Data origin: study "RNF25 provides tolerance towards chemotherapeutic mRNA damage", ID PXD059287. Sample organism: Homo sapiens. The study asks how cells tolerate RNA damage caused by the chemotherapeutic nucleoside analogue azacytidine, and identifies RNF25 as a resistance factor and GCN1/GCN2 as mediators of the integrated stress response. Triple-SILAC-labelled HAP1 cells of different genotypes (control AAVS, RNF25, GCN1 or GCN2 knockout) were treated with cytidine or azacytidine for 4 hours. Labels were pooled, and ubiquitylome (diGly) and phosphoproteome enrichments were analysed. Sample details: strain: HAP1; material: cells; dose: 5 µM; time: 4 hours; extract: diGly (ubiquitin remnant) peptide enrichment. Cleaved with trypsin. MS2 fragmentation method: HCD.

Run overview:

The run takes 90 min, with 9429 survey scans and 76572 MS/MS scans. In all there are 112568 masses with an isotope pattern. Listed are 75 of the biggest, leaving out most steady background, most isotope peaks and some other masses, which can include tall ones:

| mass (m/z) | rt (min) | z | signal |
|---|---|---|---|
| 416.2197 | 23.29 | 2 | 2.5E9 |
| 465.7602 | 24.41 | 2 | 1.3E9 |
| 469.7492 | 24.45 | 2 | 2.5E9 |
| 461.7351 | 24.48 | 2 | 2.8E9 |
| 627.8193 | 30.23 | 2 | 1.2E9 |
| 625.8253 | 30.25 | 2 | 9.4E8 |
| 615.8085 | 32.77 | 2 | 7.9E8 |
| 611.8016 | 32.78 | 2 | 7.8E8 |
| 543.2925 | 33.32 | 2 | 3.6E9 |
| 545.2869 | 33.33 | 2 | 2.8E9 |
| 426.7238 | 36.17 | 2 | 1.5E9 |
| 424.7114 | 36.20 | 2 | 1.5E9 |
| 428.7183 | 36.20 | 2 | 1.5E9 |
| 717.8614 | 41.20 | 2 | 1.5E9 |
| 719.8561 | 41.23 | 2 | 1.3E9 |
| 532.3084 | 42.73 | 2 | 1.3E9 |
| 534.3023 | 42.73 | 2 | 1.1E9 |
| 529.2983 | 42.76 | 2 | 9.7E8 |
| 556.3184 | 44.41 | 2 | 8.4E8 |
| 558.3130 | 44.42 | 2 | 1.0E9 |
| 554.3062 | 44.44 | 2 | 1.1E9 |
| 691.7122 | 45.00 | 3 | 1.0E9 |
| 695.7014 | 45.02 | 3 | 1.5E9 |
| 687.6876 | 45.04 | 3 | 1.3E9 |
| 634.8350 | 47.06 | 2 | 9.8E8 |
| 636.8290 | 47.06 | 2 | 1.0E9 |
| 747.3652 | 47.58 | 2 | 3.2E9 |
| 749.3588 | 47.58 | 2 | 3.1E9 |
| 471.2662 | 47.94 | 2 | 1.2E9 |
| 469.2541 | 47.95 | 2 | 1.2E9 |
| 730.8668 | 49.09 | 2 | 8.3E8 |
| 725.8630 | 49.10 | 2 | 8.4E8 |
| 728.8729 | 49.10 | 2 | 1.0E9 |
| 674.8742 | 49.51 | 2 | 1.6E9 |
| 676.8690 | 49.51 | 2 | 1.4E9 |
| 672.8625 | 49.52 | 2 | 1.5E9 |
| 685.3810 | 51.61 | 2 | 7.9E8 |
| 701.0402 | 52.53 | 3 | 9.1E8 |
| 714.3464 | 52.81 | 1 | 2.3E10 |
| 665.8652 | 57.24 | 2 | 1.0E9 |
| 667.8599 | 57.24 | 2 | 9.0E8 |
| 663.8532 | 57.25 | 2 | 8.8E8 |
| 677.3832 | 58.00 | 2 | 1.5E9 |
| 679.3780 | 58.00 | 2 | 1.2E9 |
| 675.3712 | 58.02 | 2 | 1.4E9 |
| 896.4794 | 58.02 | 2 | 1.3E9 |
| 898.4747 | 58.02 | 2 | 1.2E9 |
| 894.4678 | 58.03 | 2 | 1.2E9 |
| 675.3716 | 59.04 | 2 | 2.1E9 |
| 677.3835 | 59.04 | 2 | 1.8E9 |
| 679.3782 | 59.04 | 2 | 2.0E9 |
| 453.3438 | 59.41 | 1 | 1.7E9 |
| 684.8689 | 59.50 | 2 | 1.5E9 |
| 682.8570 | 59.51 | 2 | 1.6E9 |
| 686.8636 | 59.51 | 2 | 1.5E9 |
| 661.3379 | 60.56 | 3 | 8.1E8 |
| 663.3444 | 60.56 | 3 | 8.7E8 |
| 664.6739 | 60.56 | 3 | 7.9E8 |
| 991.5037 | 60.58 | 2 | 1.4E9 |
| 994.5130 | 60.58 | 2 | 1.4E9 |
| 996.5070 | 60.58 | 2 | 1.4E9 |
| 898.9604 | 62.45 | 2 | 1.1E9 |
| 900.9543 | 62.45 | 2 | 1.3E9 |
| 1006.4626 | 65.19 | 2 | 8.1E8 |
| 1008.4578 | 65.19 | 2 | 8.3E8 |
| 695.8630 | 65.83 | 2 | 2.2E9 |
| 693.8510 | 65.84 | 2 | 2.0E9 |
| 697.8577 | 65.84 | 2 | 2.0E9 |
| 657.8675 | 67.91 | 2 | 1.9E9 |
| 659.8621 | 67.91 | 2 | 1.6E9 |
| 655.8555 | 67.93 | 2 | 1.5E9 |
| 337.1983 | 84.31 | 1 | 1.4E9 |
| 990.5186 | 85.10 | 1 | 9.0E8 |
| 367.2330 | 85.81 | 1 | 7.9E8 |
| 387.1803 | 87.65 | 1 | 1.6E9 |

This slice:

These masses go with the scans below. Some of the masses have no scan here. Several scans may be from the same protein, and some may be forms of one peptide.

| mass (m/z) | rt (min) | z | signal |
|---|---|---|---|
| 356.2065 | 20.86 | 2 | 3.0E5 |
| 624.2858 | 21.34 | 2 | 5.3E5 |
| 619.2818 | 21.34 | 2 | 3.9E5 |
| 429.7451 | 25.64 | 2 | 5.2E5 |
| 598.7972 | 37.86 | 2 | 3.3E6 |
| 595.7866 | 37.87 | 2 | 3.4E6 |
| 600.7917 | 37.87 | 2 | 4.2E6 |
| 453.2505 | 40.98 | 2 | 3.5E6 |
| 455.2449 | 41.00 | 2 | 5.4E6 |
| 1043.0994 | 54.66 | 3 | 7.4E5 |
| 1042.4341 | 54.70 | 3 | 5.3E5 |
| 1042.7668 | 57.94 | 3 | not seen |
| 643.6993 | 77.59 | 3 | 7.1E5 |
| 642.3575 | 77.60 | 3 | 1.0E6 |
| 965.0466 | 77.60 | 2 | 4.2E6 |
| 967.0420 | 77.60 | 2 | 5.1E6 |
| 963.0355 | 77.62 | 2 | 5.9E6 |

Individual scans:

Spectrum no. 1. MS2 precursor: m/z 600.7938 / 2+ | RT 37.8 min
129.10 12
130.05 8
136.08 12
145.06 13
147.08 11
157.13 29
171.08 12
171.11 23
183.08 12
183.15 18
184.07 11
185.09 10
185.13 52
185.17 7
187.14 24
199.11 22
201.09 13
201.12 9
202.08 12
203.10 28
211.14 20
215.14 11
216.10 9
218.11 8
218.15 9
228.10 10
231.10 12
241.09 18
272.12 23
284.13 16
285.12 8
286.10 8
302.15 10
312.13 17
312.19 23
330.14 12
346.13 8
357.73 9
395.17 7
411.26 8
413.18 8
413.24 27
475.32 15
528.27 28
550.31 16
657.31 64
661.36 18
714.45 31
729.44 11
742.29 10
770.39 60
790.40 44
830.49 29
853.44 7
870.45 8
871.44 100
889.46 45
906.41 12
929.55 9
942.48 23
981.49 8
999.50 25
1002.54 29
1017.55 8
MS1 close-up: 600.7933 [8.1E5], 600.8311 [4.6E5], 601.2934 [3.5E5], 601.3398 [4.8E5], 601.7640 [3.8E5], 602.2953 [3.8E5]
Peak assignments:
871.44,y7
657.31,y5
770.39,y6
185.13,y1
528.27,y4
413.24,y3
999.50,y9
942.48,y8
241.09,b4-H2O
312.13,b5-H2O
202.08,b3
330.14,b5
184.07,b3-H2O
302.15,a5
216.10,int SGA
981.49,y9-H2O
413.18,b6-H2O
Leading candidate: GGSGATLEDLDR(+10)
Match confidence: 0.99
Other possibilities: none

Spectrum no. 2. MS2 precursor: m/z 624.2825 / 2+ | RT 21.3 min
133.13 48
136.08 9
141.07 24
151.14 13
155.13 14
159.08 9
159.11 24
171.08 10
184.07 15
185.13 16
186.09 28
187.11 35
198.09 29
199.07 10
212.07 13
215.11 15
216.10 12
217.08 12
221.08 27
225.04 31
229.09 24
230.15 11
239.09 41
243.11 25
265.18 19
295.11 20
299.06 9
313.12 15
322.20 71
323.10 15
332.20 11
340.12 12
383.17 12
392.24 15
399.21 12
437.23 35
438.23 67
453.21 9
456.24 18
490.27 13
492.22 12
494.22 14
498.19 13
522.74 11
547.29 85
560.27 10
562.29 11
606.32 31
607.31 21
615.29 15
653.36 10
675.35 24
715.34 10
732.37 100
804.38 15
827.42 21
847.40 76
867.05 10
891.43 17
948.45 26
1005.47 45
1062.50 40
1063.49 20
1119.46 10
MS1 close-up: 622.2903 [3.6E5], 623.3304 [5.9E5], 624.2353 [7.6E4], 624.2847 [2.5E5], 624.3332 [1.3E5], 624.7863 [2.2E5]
Peak assignments:
732.37,y7
547.29,y5
847.40,y8
1005.47,y10
1062.50,y11
186.09,b3
948.45,y9
243.11,b4
675.35,y6
185.13,y1
615.29,precursor-H2O++
215.11,a4
494.22,y10-H2O++
490.27,y4
498.19,b7-H2O
383.17,b6-H2O
332.20,y2
522.74,y11-H2O++
715.34,y7-NH3
Leading candidate: GGAGGTDGQGGTFR(+10)
Match confidence: 0.90
Other possibilities: none

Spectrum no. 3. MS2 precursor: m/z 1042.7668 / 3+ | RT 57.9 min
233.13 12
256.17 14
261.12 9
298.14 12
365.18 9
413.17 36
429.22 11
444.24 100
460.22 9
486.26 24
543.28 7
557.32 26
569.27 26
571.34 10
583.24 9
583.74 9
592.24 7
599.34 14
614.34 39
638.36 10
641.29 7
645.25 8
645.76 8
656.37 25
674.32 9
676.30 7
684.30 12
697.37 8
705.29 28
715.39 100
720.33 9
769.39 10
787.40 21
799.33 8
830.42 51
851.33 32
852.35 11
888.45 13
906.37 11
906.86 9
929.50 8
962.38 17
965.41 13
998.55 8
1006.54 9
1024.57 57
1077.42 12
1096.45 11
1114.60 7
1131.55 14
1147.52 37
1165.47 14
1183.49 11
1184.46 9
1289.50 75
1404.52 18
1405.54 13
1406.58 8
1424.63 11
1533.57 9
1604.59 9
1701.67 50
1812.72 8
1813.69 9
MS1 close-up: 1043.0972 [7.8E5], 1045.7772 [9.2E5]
Peak assignments:
1289.50,y11
1701.67,y15
413.17,int PAED
851.33,y15++
705.29,b5
569.27,y5
1404.52,y12
962.38,y8
1165.47,b9-H2O
965.41,b7
1077.42,y9
684.30,y6
298.14,int PAE
1183.49,b9
906.37,y16-H2O++
1424.63,b11
1096.45,b8
460.22,int MSIQ
365.18,y3
1604.59,y14
906.86,y16-NH3++
583.74,b9-NH3++
1533.57,y13
583.24,b9-H2O++
261.12,y2-NH3
799.33,y7
645.25,y11++
1812.72,y16-NH3
641.29,b5-CH4SO
592.24,b9++
Leading candidate: M(ox)EK(gg)GEPYMSIQPAEDPDDYDDGFSMK at M+1
Match confidence: 0.98
Other possibilities: none

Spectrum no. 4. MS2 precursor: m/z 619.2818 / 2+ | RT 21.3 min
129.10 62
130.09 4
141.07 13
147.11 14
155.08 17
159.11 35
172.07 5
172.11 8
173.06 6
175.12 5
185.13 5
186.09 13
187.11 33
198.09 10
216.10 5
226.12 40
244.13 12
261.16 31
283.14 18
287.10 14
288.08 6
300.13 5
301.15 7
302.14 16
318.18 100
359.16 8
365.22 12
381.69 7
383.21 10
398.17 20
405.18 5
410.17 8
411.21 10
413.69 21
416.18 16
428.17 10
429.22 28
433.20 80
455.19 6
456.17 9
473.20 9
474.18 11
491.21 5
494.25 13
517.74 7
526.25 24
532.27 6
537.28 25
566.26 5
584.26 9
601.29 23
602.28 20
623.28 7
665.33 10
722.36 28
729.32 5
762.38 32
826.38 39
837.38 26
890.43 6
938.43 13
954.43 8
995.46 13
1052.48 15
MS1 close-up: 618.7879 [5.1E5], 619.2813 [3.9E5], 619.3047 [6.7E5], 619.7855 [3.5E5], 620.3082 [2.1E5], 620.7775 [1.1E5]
Against scan 2, this peptide measures about 10.00 Da lighter. Shared peaks include scan 2's b3. Shifted by that mass: scan 2's y5 to 537.28, y7 to 722.36, y8 to 837.38, y9 to 938.43, y10 to 995.46.
Peak assignments:
722.36,y7
837.38,y8
537.28,y5
1052.48,y11
186.09,b3
995.46,y10
938.43,y9
665.33,y6
517.74,y11-H2O++
175.12,y1
300.13,b5
Leading candidate: GGAGGTDGQGGTFR
Match confidence: 0.90
Other possibilities: none

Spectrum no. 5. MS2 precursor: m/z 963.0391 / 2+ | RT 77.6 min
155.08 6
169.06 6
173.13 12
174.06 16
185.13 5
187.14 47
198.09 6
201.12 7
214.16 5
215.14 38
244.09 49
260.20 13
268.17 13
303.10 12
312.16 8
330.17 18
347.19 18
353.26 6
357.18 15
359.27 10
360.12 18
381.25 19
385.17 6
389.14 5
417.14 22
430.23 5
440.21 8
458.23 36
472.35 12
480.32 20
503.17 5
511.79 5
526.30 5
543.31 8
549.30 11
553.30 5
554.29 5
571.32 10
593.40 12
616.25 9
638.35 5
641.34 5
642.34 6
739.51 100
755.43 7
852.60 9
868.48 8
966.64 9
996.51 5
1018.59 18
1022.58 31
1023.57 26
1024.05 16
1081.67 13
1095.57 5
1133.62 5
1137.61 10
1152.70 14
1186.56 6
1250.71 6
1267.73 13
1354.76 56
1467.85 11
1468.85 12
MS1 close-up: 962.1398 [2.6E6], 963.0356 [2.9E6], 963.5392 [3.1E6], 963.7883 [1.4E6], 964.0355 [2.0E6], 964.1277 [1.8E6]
Peak assignments:
739.51,y7
1354.76,y13
244.09,int DQ
187.14,a2
215.14,b2
458.23,b4
480.32,int PGLLV
381.25,int IPGL
330.17,b3
357.18,int LDQ
1152.70,y11
1081.67,y10
268.17,int IPG
1267.73,y12
260.20,y2
472.35,y4
1468.85,y14 M+1
593.40,int PGLLVL
173.13,int IS-CO
1467.85,y14
359.27,y3
571.32,b5
852.60,y8
966.64,y9
440.21,b4-H2O
543.31,a5
312.16,b3-H2O
201.12,int IS
155.08,int PG
1186.56,b11
1250.71,y12-NH3
553.30,b5-H2O
430.23,a4
Leading candidate: TLDQISDADNIPGLLVLK
Match confidence: 0.99
Other possibilities: none

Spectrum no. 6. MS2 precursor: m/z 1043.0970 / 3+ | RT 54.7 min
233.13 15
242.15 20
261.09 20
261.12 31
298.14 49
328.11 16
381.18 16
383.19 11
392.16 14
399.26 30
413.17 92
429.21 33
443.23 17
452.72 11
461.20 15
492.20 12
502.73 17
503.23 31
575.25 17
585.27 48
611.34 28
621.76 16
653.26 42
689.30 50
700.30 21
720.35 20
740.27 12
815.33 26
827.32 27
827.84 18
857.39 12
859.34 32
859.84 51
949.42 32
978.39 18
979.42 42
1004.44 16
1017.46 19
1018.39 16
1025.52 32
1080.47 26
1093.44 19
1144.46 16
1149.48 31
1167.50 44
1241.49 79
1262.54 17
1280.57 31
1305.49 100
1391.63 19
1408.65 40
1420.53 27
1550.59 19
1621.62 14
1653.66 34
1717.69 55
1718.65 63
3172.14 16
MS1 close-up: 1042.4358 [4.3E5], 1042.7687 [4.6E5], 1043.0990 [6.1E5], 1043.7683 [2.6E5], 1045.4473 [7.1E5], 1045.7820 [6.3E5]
Peak assignments:
1305.49,y11
413.17,int PAED
1717.69,y15
689.30,b5
298.14,int PAE
585.27,y5
1167.50,b9
653.26,y11++
1408.65,b11
429.21,int EK(gg)G
859.34,y15++
949.42,b7
503.23,b3
1280.57,b10
1149.48,b9-H2O
1420.53,y12
815.33,y7
1080.47,b8
700.30,y6
261.09,b2
720.35,int PYMSIQ
1093.44,y9
1391.63,b11-NH3
978.39,y8
575.25,b9-H2O++
1262.54,b10-H2O
381.18,y3
328.11,int DPD
Leading candidate: MEK(gg)GEPYMSIQPAEDPDDYDDGFSM(ox)K at M+2
Match confidence: 0.98
Other possibilities: none

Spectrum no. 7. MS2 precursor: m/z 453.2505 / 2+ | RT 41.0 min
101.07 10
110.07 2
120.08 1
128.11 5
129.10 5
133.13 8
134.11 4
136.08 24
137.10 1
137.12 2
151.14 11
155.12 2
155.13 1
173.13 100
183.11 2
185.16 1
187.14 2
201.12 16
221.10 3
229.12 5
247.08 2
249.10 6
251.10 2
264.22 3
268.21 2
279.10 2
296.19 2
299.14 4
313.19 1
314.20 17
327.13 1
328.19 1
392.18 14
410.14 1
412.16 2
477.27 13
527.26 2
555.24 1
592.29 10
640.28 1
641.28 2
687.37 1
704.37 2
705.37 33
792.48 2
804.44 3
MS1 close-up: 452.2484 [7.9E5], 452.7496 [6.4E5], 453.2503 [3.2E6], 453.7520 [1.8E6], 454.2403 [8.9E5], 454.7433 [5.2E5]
Peak assignments:
173.13,a2
705.37,y5
136.08,Y immonium
314.20,b3
201.12,b2
392.18,int LDY
477.27,y3
151.14,y1
592.29,b5
133.13,y1-H2O
229.12,int LD
134.11,y1-NH3
299.14,int YY-CO
804.44,y6
251.10,int DY-CO
279.10,int DY
296.19,b3-H2O
183.11,b2-H2O
327.13,int YY
328.19,int VLD
687.37,y5-H2O
555.24,int LDYY
Leading candidate: TVLDYYK(+4)
Match confidence: 0.99
Other possibilities: none

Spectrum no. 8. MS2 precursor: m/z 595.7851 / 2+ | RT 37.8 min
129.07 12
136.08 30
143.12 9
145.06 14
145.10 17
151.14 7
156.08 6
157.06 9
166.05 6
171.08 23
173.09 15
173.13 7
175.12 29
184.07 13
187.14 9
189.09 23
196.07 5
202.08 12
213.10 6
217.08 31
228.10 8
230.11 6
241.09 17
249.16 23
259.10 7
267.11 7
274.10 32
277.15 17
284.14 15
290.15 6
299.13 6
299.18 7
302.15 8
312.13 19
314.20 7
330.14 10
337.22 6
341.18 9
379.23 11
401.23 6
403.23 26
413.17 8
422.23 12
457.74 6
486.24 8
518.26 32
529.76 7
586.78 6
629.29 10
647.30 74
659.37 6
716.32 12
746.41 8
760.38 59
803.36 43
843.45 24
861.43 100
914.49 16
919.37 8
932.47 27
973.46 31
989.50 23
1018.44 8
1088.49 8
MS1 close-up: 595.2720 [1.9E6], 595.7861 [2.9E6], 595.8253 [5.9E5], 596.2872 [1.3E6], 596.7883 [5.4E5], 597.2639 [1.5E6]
Against scan 1, the neutral mass is about 10.02 Da lighter. Shared peaks include scan 1's b3 and b5. Shifted by that mass: scan 1's y3 to 403.23, y4 to 518.26, y5 to 647.30, y6 to 760.38, y7 to 861.43.
Peak assignments:
861.43,y7
647.30,y5
760.38,y6
518.26,y4
175.12,y1
932.47,y8
403.23,y3
989.50,y9
312.13,b5-H2O
241.09,b4-H2O
145.10,int AT-CO
173.09,int AT
145.06,int GS
184.07,b3-H2O
129.07,int GA
202.08,b3
629.29,y5-H2O
330.14,b5
302.15,a5
413.17,b6-H2O
486.24,y9-H2O++
259.10,b4
529.76,y10-H2O++
230.11,int GAT
290.15,y2
457.74,y8-H2O++
586.78,precursor-H2O++
Leading candidate: GGSGATLEDLDR
Match confidence: 0.99
Other possibilities: none

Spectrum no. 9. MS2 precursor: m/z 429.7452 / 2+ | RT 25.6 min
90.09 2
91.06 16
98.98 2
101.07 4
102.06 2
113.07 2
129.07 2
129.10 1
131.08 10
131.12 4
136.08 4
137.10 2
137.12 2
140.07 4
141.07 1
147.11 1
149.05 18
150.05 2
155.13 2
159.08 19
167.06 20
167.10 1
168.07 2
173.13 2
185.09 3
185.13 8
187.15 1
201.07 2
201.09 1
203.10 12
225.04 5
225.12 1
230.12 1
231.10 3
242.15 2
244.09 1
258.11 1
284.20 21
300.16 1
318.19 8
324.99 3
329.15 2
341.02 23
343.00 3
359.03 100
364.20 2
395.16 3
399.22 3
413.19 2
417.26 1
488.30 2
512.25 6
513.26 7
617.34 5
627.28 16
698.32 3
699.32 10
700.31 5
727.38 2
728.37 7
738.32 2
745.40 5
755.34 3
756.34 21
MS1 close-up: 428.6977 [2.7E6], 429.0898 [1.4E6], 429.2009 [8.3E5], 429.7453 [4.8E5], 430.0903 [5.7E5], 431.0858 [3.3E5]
Peak assignments:
318.19,y2
728.37,y6-NH3
745.40,y6
617.34,y5
101.07,Q immonium
136.08,Y immonium
155.13,y1
727.38,y6-H2O
488.30,y4
102.06,E immonium
364.20,y6-H2O++
242.15,b2
137.12,y1-H2O
417.26,y3
225.12,b2-NH3
Leading candidate: IQEAVYK(+8)
Match confidence: 0.90
Other possibilities: none

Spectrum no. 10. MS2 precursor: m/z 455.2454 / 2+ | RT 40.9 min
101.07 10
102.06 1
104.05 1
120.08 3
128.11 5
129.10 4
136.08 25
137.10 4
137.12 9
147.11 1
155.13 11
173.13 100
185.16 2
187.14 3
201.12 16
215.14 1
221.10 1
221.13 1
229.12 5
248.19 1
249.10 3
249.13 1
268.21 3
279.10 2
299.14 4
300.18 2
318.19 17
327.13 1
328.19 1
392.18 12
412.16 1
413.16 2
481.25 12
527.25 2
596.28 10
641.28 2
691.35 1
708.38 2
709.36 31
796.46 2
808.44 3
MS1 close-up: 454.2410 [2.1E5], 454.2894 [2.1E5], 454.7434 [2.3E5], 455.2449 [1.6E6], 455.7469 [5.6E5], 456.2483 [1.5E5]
Relative to scan 7, the neutral mass is about 3.99 Da heavier. Shared peaks include that scan's b2. Shifted by that mass: scan 7's y1 to 155.13, y3 to 481.25, y5 to 709.36, y6 to 808.44.
Peak assignments:
173.13,a2
709.36,y5
136.08,Y immonium
318.19,y2
201.12,b2
481.25,y3
392.18,int LDY
155.13,y1
596.28,y4
137.12,y1-H2O
229.12,int LD
299.14,int YY-CO
808.44,y6
300.18,y2-H2O
279.10,int DY
328.19,int VLD
327.13,int YY
691.35,y5-H2O
Leading candidate: TVLDYYK(+8)
Match confidence: 0.99
Other possibilities: none

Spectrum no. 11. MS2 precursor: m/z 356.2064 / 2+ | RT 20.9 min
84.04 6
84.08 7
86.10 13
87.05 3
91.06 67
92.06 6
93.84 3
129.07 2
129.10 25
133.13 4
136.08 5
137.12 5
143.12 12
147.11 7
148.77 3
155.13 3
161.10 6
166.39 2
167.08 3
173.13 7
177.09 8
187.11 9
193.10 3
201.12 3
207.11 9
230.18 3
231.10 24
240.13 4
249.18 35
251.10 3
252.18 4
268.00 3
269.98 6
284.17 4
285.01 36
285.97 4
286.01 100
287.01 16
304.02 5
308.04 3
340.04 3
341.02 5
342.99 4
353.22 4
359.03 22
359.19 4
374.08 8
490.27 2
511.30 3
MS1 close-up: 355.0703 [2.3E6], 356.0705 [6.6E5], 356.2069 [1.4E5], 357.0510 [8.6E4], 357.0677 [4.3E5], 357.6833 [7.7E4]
Peak assignments: none
Leading candidate: unidentified

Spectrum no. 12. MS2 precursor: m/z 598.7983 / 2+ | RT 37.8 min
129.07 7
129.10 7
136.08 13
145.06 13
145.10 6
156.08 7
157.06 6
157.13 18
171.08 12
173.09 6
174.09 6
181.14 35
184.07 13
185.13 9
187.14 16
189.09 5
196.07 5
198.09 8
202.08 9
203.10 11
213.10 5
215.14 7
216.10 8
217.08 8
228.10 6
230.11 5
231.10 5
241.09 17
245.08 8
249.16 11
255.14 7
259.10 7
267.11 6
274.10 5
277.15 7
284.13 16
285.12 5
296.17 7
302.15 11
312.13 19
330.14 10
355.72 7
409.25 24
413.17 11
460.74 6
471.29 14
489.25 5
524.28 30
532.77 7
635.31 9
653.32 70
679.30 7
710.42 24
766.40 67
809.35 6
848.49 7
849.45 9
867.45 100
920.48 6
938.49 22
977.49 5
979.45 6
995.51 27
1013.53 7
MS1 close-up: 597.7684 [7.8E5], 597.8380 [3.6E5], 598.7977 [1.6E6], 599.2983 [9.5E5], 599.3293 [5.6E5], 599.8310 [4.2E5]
Relative to scan 8, the neutral mass is about 6.03 Da heavier. The peaks in common include scan 8's b3, b4 and b5. Shifted by that mass: scan 8's y1 to 181.14, y2 to 296.17, y3 to 409.25, y4 to 524.28, y5 to 653.32.
Peak assignments:
867.45,y7
653.32,y5
766.40,y6
181.14,y1
524.28,y4
995.51,y9
409.25,y3
938.49,y8
312.13,b5-H2O
241.09,b4-H2O
187.14,int TL-CO
184.07,b3-H2O
145.06,int GS
302.15,a5
330.14,b5
202.08,b3
849.45,y7-H2O
635.31,y5-H2O
216.10,int SGA
198.09,int SGA-H2O
245.08,int ED
217.08,int ED-CO
532.77,y10-H2O++
215.14,int TL
296.17,y2
129.07,int GA
259.10,b4
460.74,y8-H2O++
173.09,int AT
174.09,a3
920.48,y8-H2O
145.10,int AT-CO
489.25,y9-H2O++
230.11,int GAT
Leading candidate: GGSGATLEDLDR(+6)
Match confidence: 0.99
Other possibilities: none

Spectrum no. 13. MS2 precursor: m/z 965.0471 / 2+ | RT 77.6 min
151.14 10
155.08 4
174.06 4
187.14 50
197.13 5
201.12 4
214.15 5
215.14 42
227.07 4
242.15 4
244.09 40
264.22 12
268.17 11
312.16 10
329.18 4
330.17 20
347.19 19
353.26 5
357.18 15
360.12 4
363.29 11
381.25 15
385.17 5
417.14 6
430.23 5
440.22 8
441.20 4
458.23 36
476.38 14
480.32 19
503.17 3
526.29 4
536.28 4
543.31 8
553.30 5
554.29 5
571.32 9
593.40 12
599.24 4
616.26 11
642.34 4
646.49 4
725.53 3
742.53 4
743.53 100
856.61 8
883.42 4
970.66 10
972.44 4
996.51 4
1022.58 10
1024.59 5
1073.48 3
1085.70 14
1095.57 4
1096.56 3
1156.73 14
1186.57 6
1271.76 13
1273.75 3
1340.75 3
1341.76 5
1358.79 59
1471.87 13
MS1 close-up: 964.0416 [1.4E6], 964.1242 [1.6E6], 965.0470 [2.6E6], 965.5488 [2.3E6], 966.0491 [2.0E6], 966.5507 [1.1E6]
Compared with scan 5, the neutral mass is about 4.02 Da heavier. The peaks in common include that scan's b2, b3, b4, b5 and b11. Moved by the same mass: scan 5's y3 to 363.29, y4 to 476.38, y7 to 743.53, y8 to 856.61, y9 to 970.66.
Peak assignments:
743.53,y7
1358.79,y13
187.14,a2
215.14,b2
244.09,int DQ
458.23,b4
330.17,b3
480.32,int PGLLV
381.25,int IPGL
357.18,int LDQ
1085.70,y10
476.38,y4
1156.73,y11
1471.87,y14
1271.76,y12
264.22,y2
593.40,int PGLLVL
363.29,y3
268.17,int IPG
970.66,y9
151.14,y1
312.16,b3-H2O
571.32,b5
440.22,b4-H2O
856.61,y8
543.31,a5
1186.57,b11
214.15,int QI-CO
553.30,b5-H2O
430.23,a4
1341.76,y13-NH3
554.29,b5-NH3
197.13,b2-H2O
242.15,int QI
646.49,y6
155.08,int PG
329.18,int QIS
441.20,b4-NH3
201.12,int IS
1073.48,b10
Leading candidate: TLDQISDADNIPGLLVLK(+4)
Match confidence: 0.99
Other possibilities: none

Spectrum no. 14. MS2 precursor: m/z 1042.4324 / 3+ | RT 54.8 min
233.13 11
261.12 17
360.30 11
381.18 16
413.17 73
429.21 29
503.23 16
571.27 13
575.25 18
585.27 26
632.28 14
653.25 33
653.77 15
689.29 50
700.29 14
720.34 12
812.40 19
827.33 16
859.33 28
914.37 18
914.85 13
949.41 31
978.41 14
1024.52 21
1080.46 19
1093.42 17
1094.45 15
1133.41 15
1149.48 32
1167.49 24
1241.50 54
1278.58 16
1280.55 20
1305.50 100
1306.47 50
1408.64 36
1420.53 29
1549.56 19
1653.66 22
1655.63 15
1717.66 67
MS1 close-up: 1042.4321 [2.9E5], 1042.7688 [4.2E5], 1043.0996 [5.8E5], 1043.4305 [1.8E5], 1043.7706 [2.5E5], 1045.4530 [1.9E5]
Peak assignments:
1305.50,y11
413.17,int PAED
1717.66,y15
1241.50,y11-CH4SO
689.29,b5
1408.64,b11
653.25,y11++
1149.48,b9-H2O
949.41,b7
429.21,int EK(gg)G
1420.53,y12
859.33,y15++
585.27,y5
1167.49,b9
1653.66,y15-CH4SO
1280.55,b10
1080.46,b8
1549.56,y13
575.25,b9-H2O++
914.37,y16-H2O++
261.12,int PY
1093.42,y9
503.23,b3
381.18,y3
827.33,y15-CH4SO++
700.29,y6
632.28,b10-NH3++
914.85,y16-NH3++
720.34,int PYMSIQ
233.13,int PY-CO
Leading candidate: MEK(gg)GEPYMSIQPAEDPDDYDDGFSM(ox)K
Match confidence: 0.99
Other possibilities: none

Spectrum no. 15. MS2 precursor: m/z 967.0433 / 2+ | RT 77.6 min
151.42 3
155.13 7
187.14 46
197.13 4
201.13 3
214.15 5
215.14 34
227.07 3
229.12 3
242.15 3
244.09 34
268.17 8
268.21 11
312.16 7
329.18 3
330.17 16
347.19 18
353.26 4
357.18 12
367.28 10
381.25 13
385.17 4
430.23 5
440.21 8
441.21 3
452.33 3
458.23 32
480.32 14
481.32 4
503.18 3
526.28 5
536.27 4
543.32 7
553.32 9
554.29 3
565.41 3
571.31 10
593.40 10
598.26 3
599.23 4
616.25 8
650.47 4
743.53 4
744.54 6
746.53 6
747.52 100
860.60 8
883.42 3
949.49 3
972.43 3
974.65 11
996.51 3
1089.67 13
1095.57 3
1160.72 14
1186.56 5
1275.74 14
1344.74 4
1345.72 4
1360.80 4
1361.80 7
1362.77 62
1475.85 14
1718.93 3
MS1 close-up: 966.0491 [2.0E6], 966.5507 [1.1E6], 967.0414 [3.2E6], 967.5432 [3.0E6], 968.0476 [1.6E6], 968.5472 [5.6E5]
Against scan 5, this peptide measures about 8.01 Da heavier. Recurring here: scan 5's b2, b3, b4, b5 and b11. Moved by the same mass: scan 5's y2 to 268.21, y3 to 367.28, y7 to 747.52, y8 to 860.60, y9 to 974.65.
Peak assignments:
747.52,y7
1362.77,y13
187.14,a2
244.09,int DQ
215.14,b2
458.23,b4
330.17,b3
1475.85,y14
1160.72,y11
480.32,int PGLLV
1275.74,y12
1089.67,y10
381.25,int IPGL
357.18,int LDQ
268.21,y2
974.65,y9
571.31,b5
367.28,y3
268.17,int IPG
440.21,b4-H2O
860.60,y8
155.13,y1
543.32,a5
312.16,b3-H2O
1186.56,b11
430.23,a4
214.15,int QI-CO
197.13,b2-H2O
650.47,y6
242.15,int QI
329.18,int QIS
201.13,int IS
229.12,int LD
1718.93,y16
Leading candidate: TLDQISDADNIPGLLVLK(+8)
Match confidence: 0.99
Other possibilities: none

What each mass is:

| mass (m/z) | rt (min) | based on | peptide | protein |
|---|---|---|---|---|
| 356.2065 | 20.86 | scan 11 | unlabelled | - |
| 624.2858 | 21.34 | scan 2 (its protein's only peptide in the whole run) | GGAGGTDGQGGTFR(+10) | DNAJB4 (rests on one peptide) |
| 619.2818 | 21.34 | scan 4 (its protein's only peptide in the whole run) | GGAGGTDGQGGTFR | DNAJB4 (rests on one peptide) |
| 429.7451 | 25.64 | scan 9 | IQEAVYK(+8) | NUP210 |
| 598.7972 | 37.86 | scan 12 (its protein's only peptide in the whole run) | GGSGATLEDLDR(+6) | BCAR1 (rests on one peptide) |
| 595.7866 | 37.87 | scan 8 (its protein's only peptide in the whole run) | GGSGATLEDLDR | BCAR1 (rests on one peptide) |
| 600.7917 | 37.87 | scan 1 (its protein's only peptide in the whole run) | GGSGATLEDLDR(+10) | BCAR1 (rests on one peptide) |
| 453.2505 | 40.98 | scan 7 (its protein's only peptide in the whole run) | TVLDYYK(+4) | KCTD20 (rests on one peptide) |
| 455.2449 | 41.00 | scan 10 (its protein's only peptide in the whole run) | TVLDYYK(+8) | KCTD20 (rests on one peptide) |
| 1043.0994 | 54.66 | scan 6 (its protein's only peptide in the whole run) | MEK(gg)GEPYMSIQPAEDPDDYDDGFSM(ox)K at M+2 | SMARCE1 (rests on one peptide) |
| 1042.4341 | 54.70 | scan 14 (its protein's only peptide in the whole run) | MEK(gg)GEPYMSIQPAEDPDDYDDGFSM(ox)K | SMARCE1 (rests on one peptide) |
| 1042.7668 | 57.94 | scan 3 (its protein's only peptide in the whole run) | M(ox)EK(gg)GEPYMSIQPAEDPDDYDDGFSMK at M+1 | SMARCE1 (rests on one peptide) |
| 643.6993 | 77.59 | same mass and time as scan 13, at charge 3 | TLDQISDADNIPGLLVLK(+4) | SKIC3 |
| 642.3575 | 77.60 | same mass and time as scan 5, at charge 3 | TLDQISDADNIPGLLVLK | SKIC3 |
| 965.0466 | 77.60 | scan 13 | TLDQISDADNIPGLLVLK(+4) | SKIC3 |
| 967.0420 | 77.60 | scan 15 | TLDQISDADNIPGLLVLK(+8) | SKIC3 |
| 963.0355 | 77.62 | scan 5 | TLDQISDADNIPGLLVLK | SKIC3 |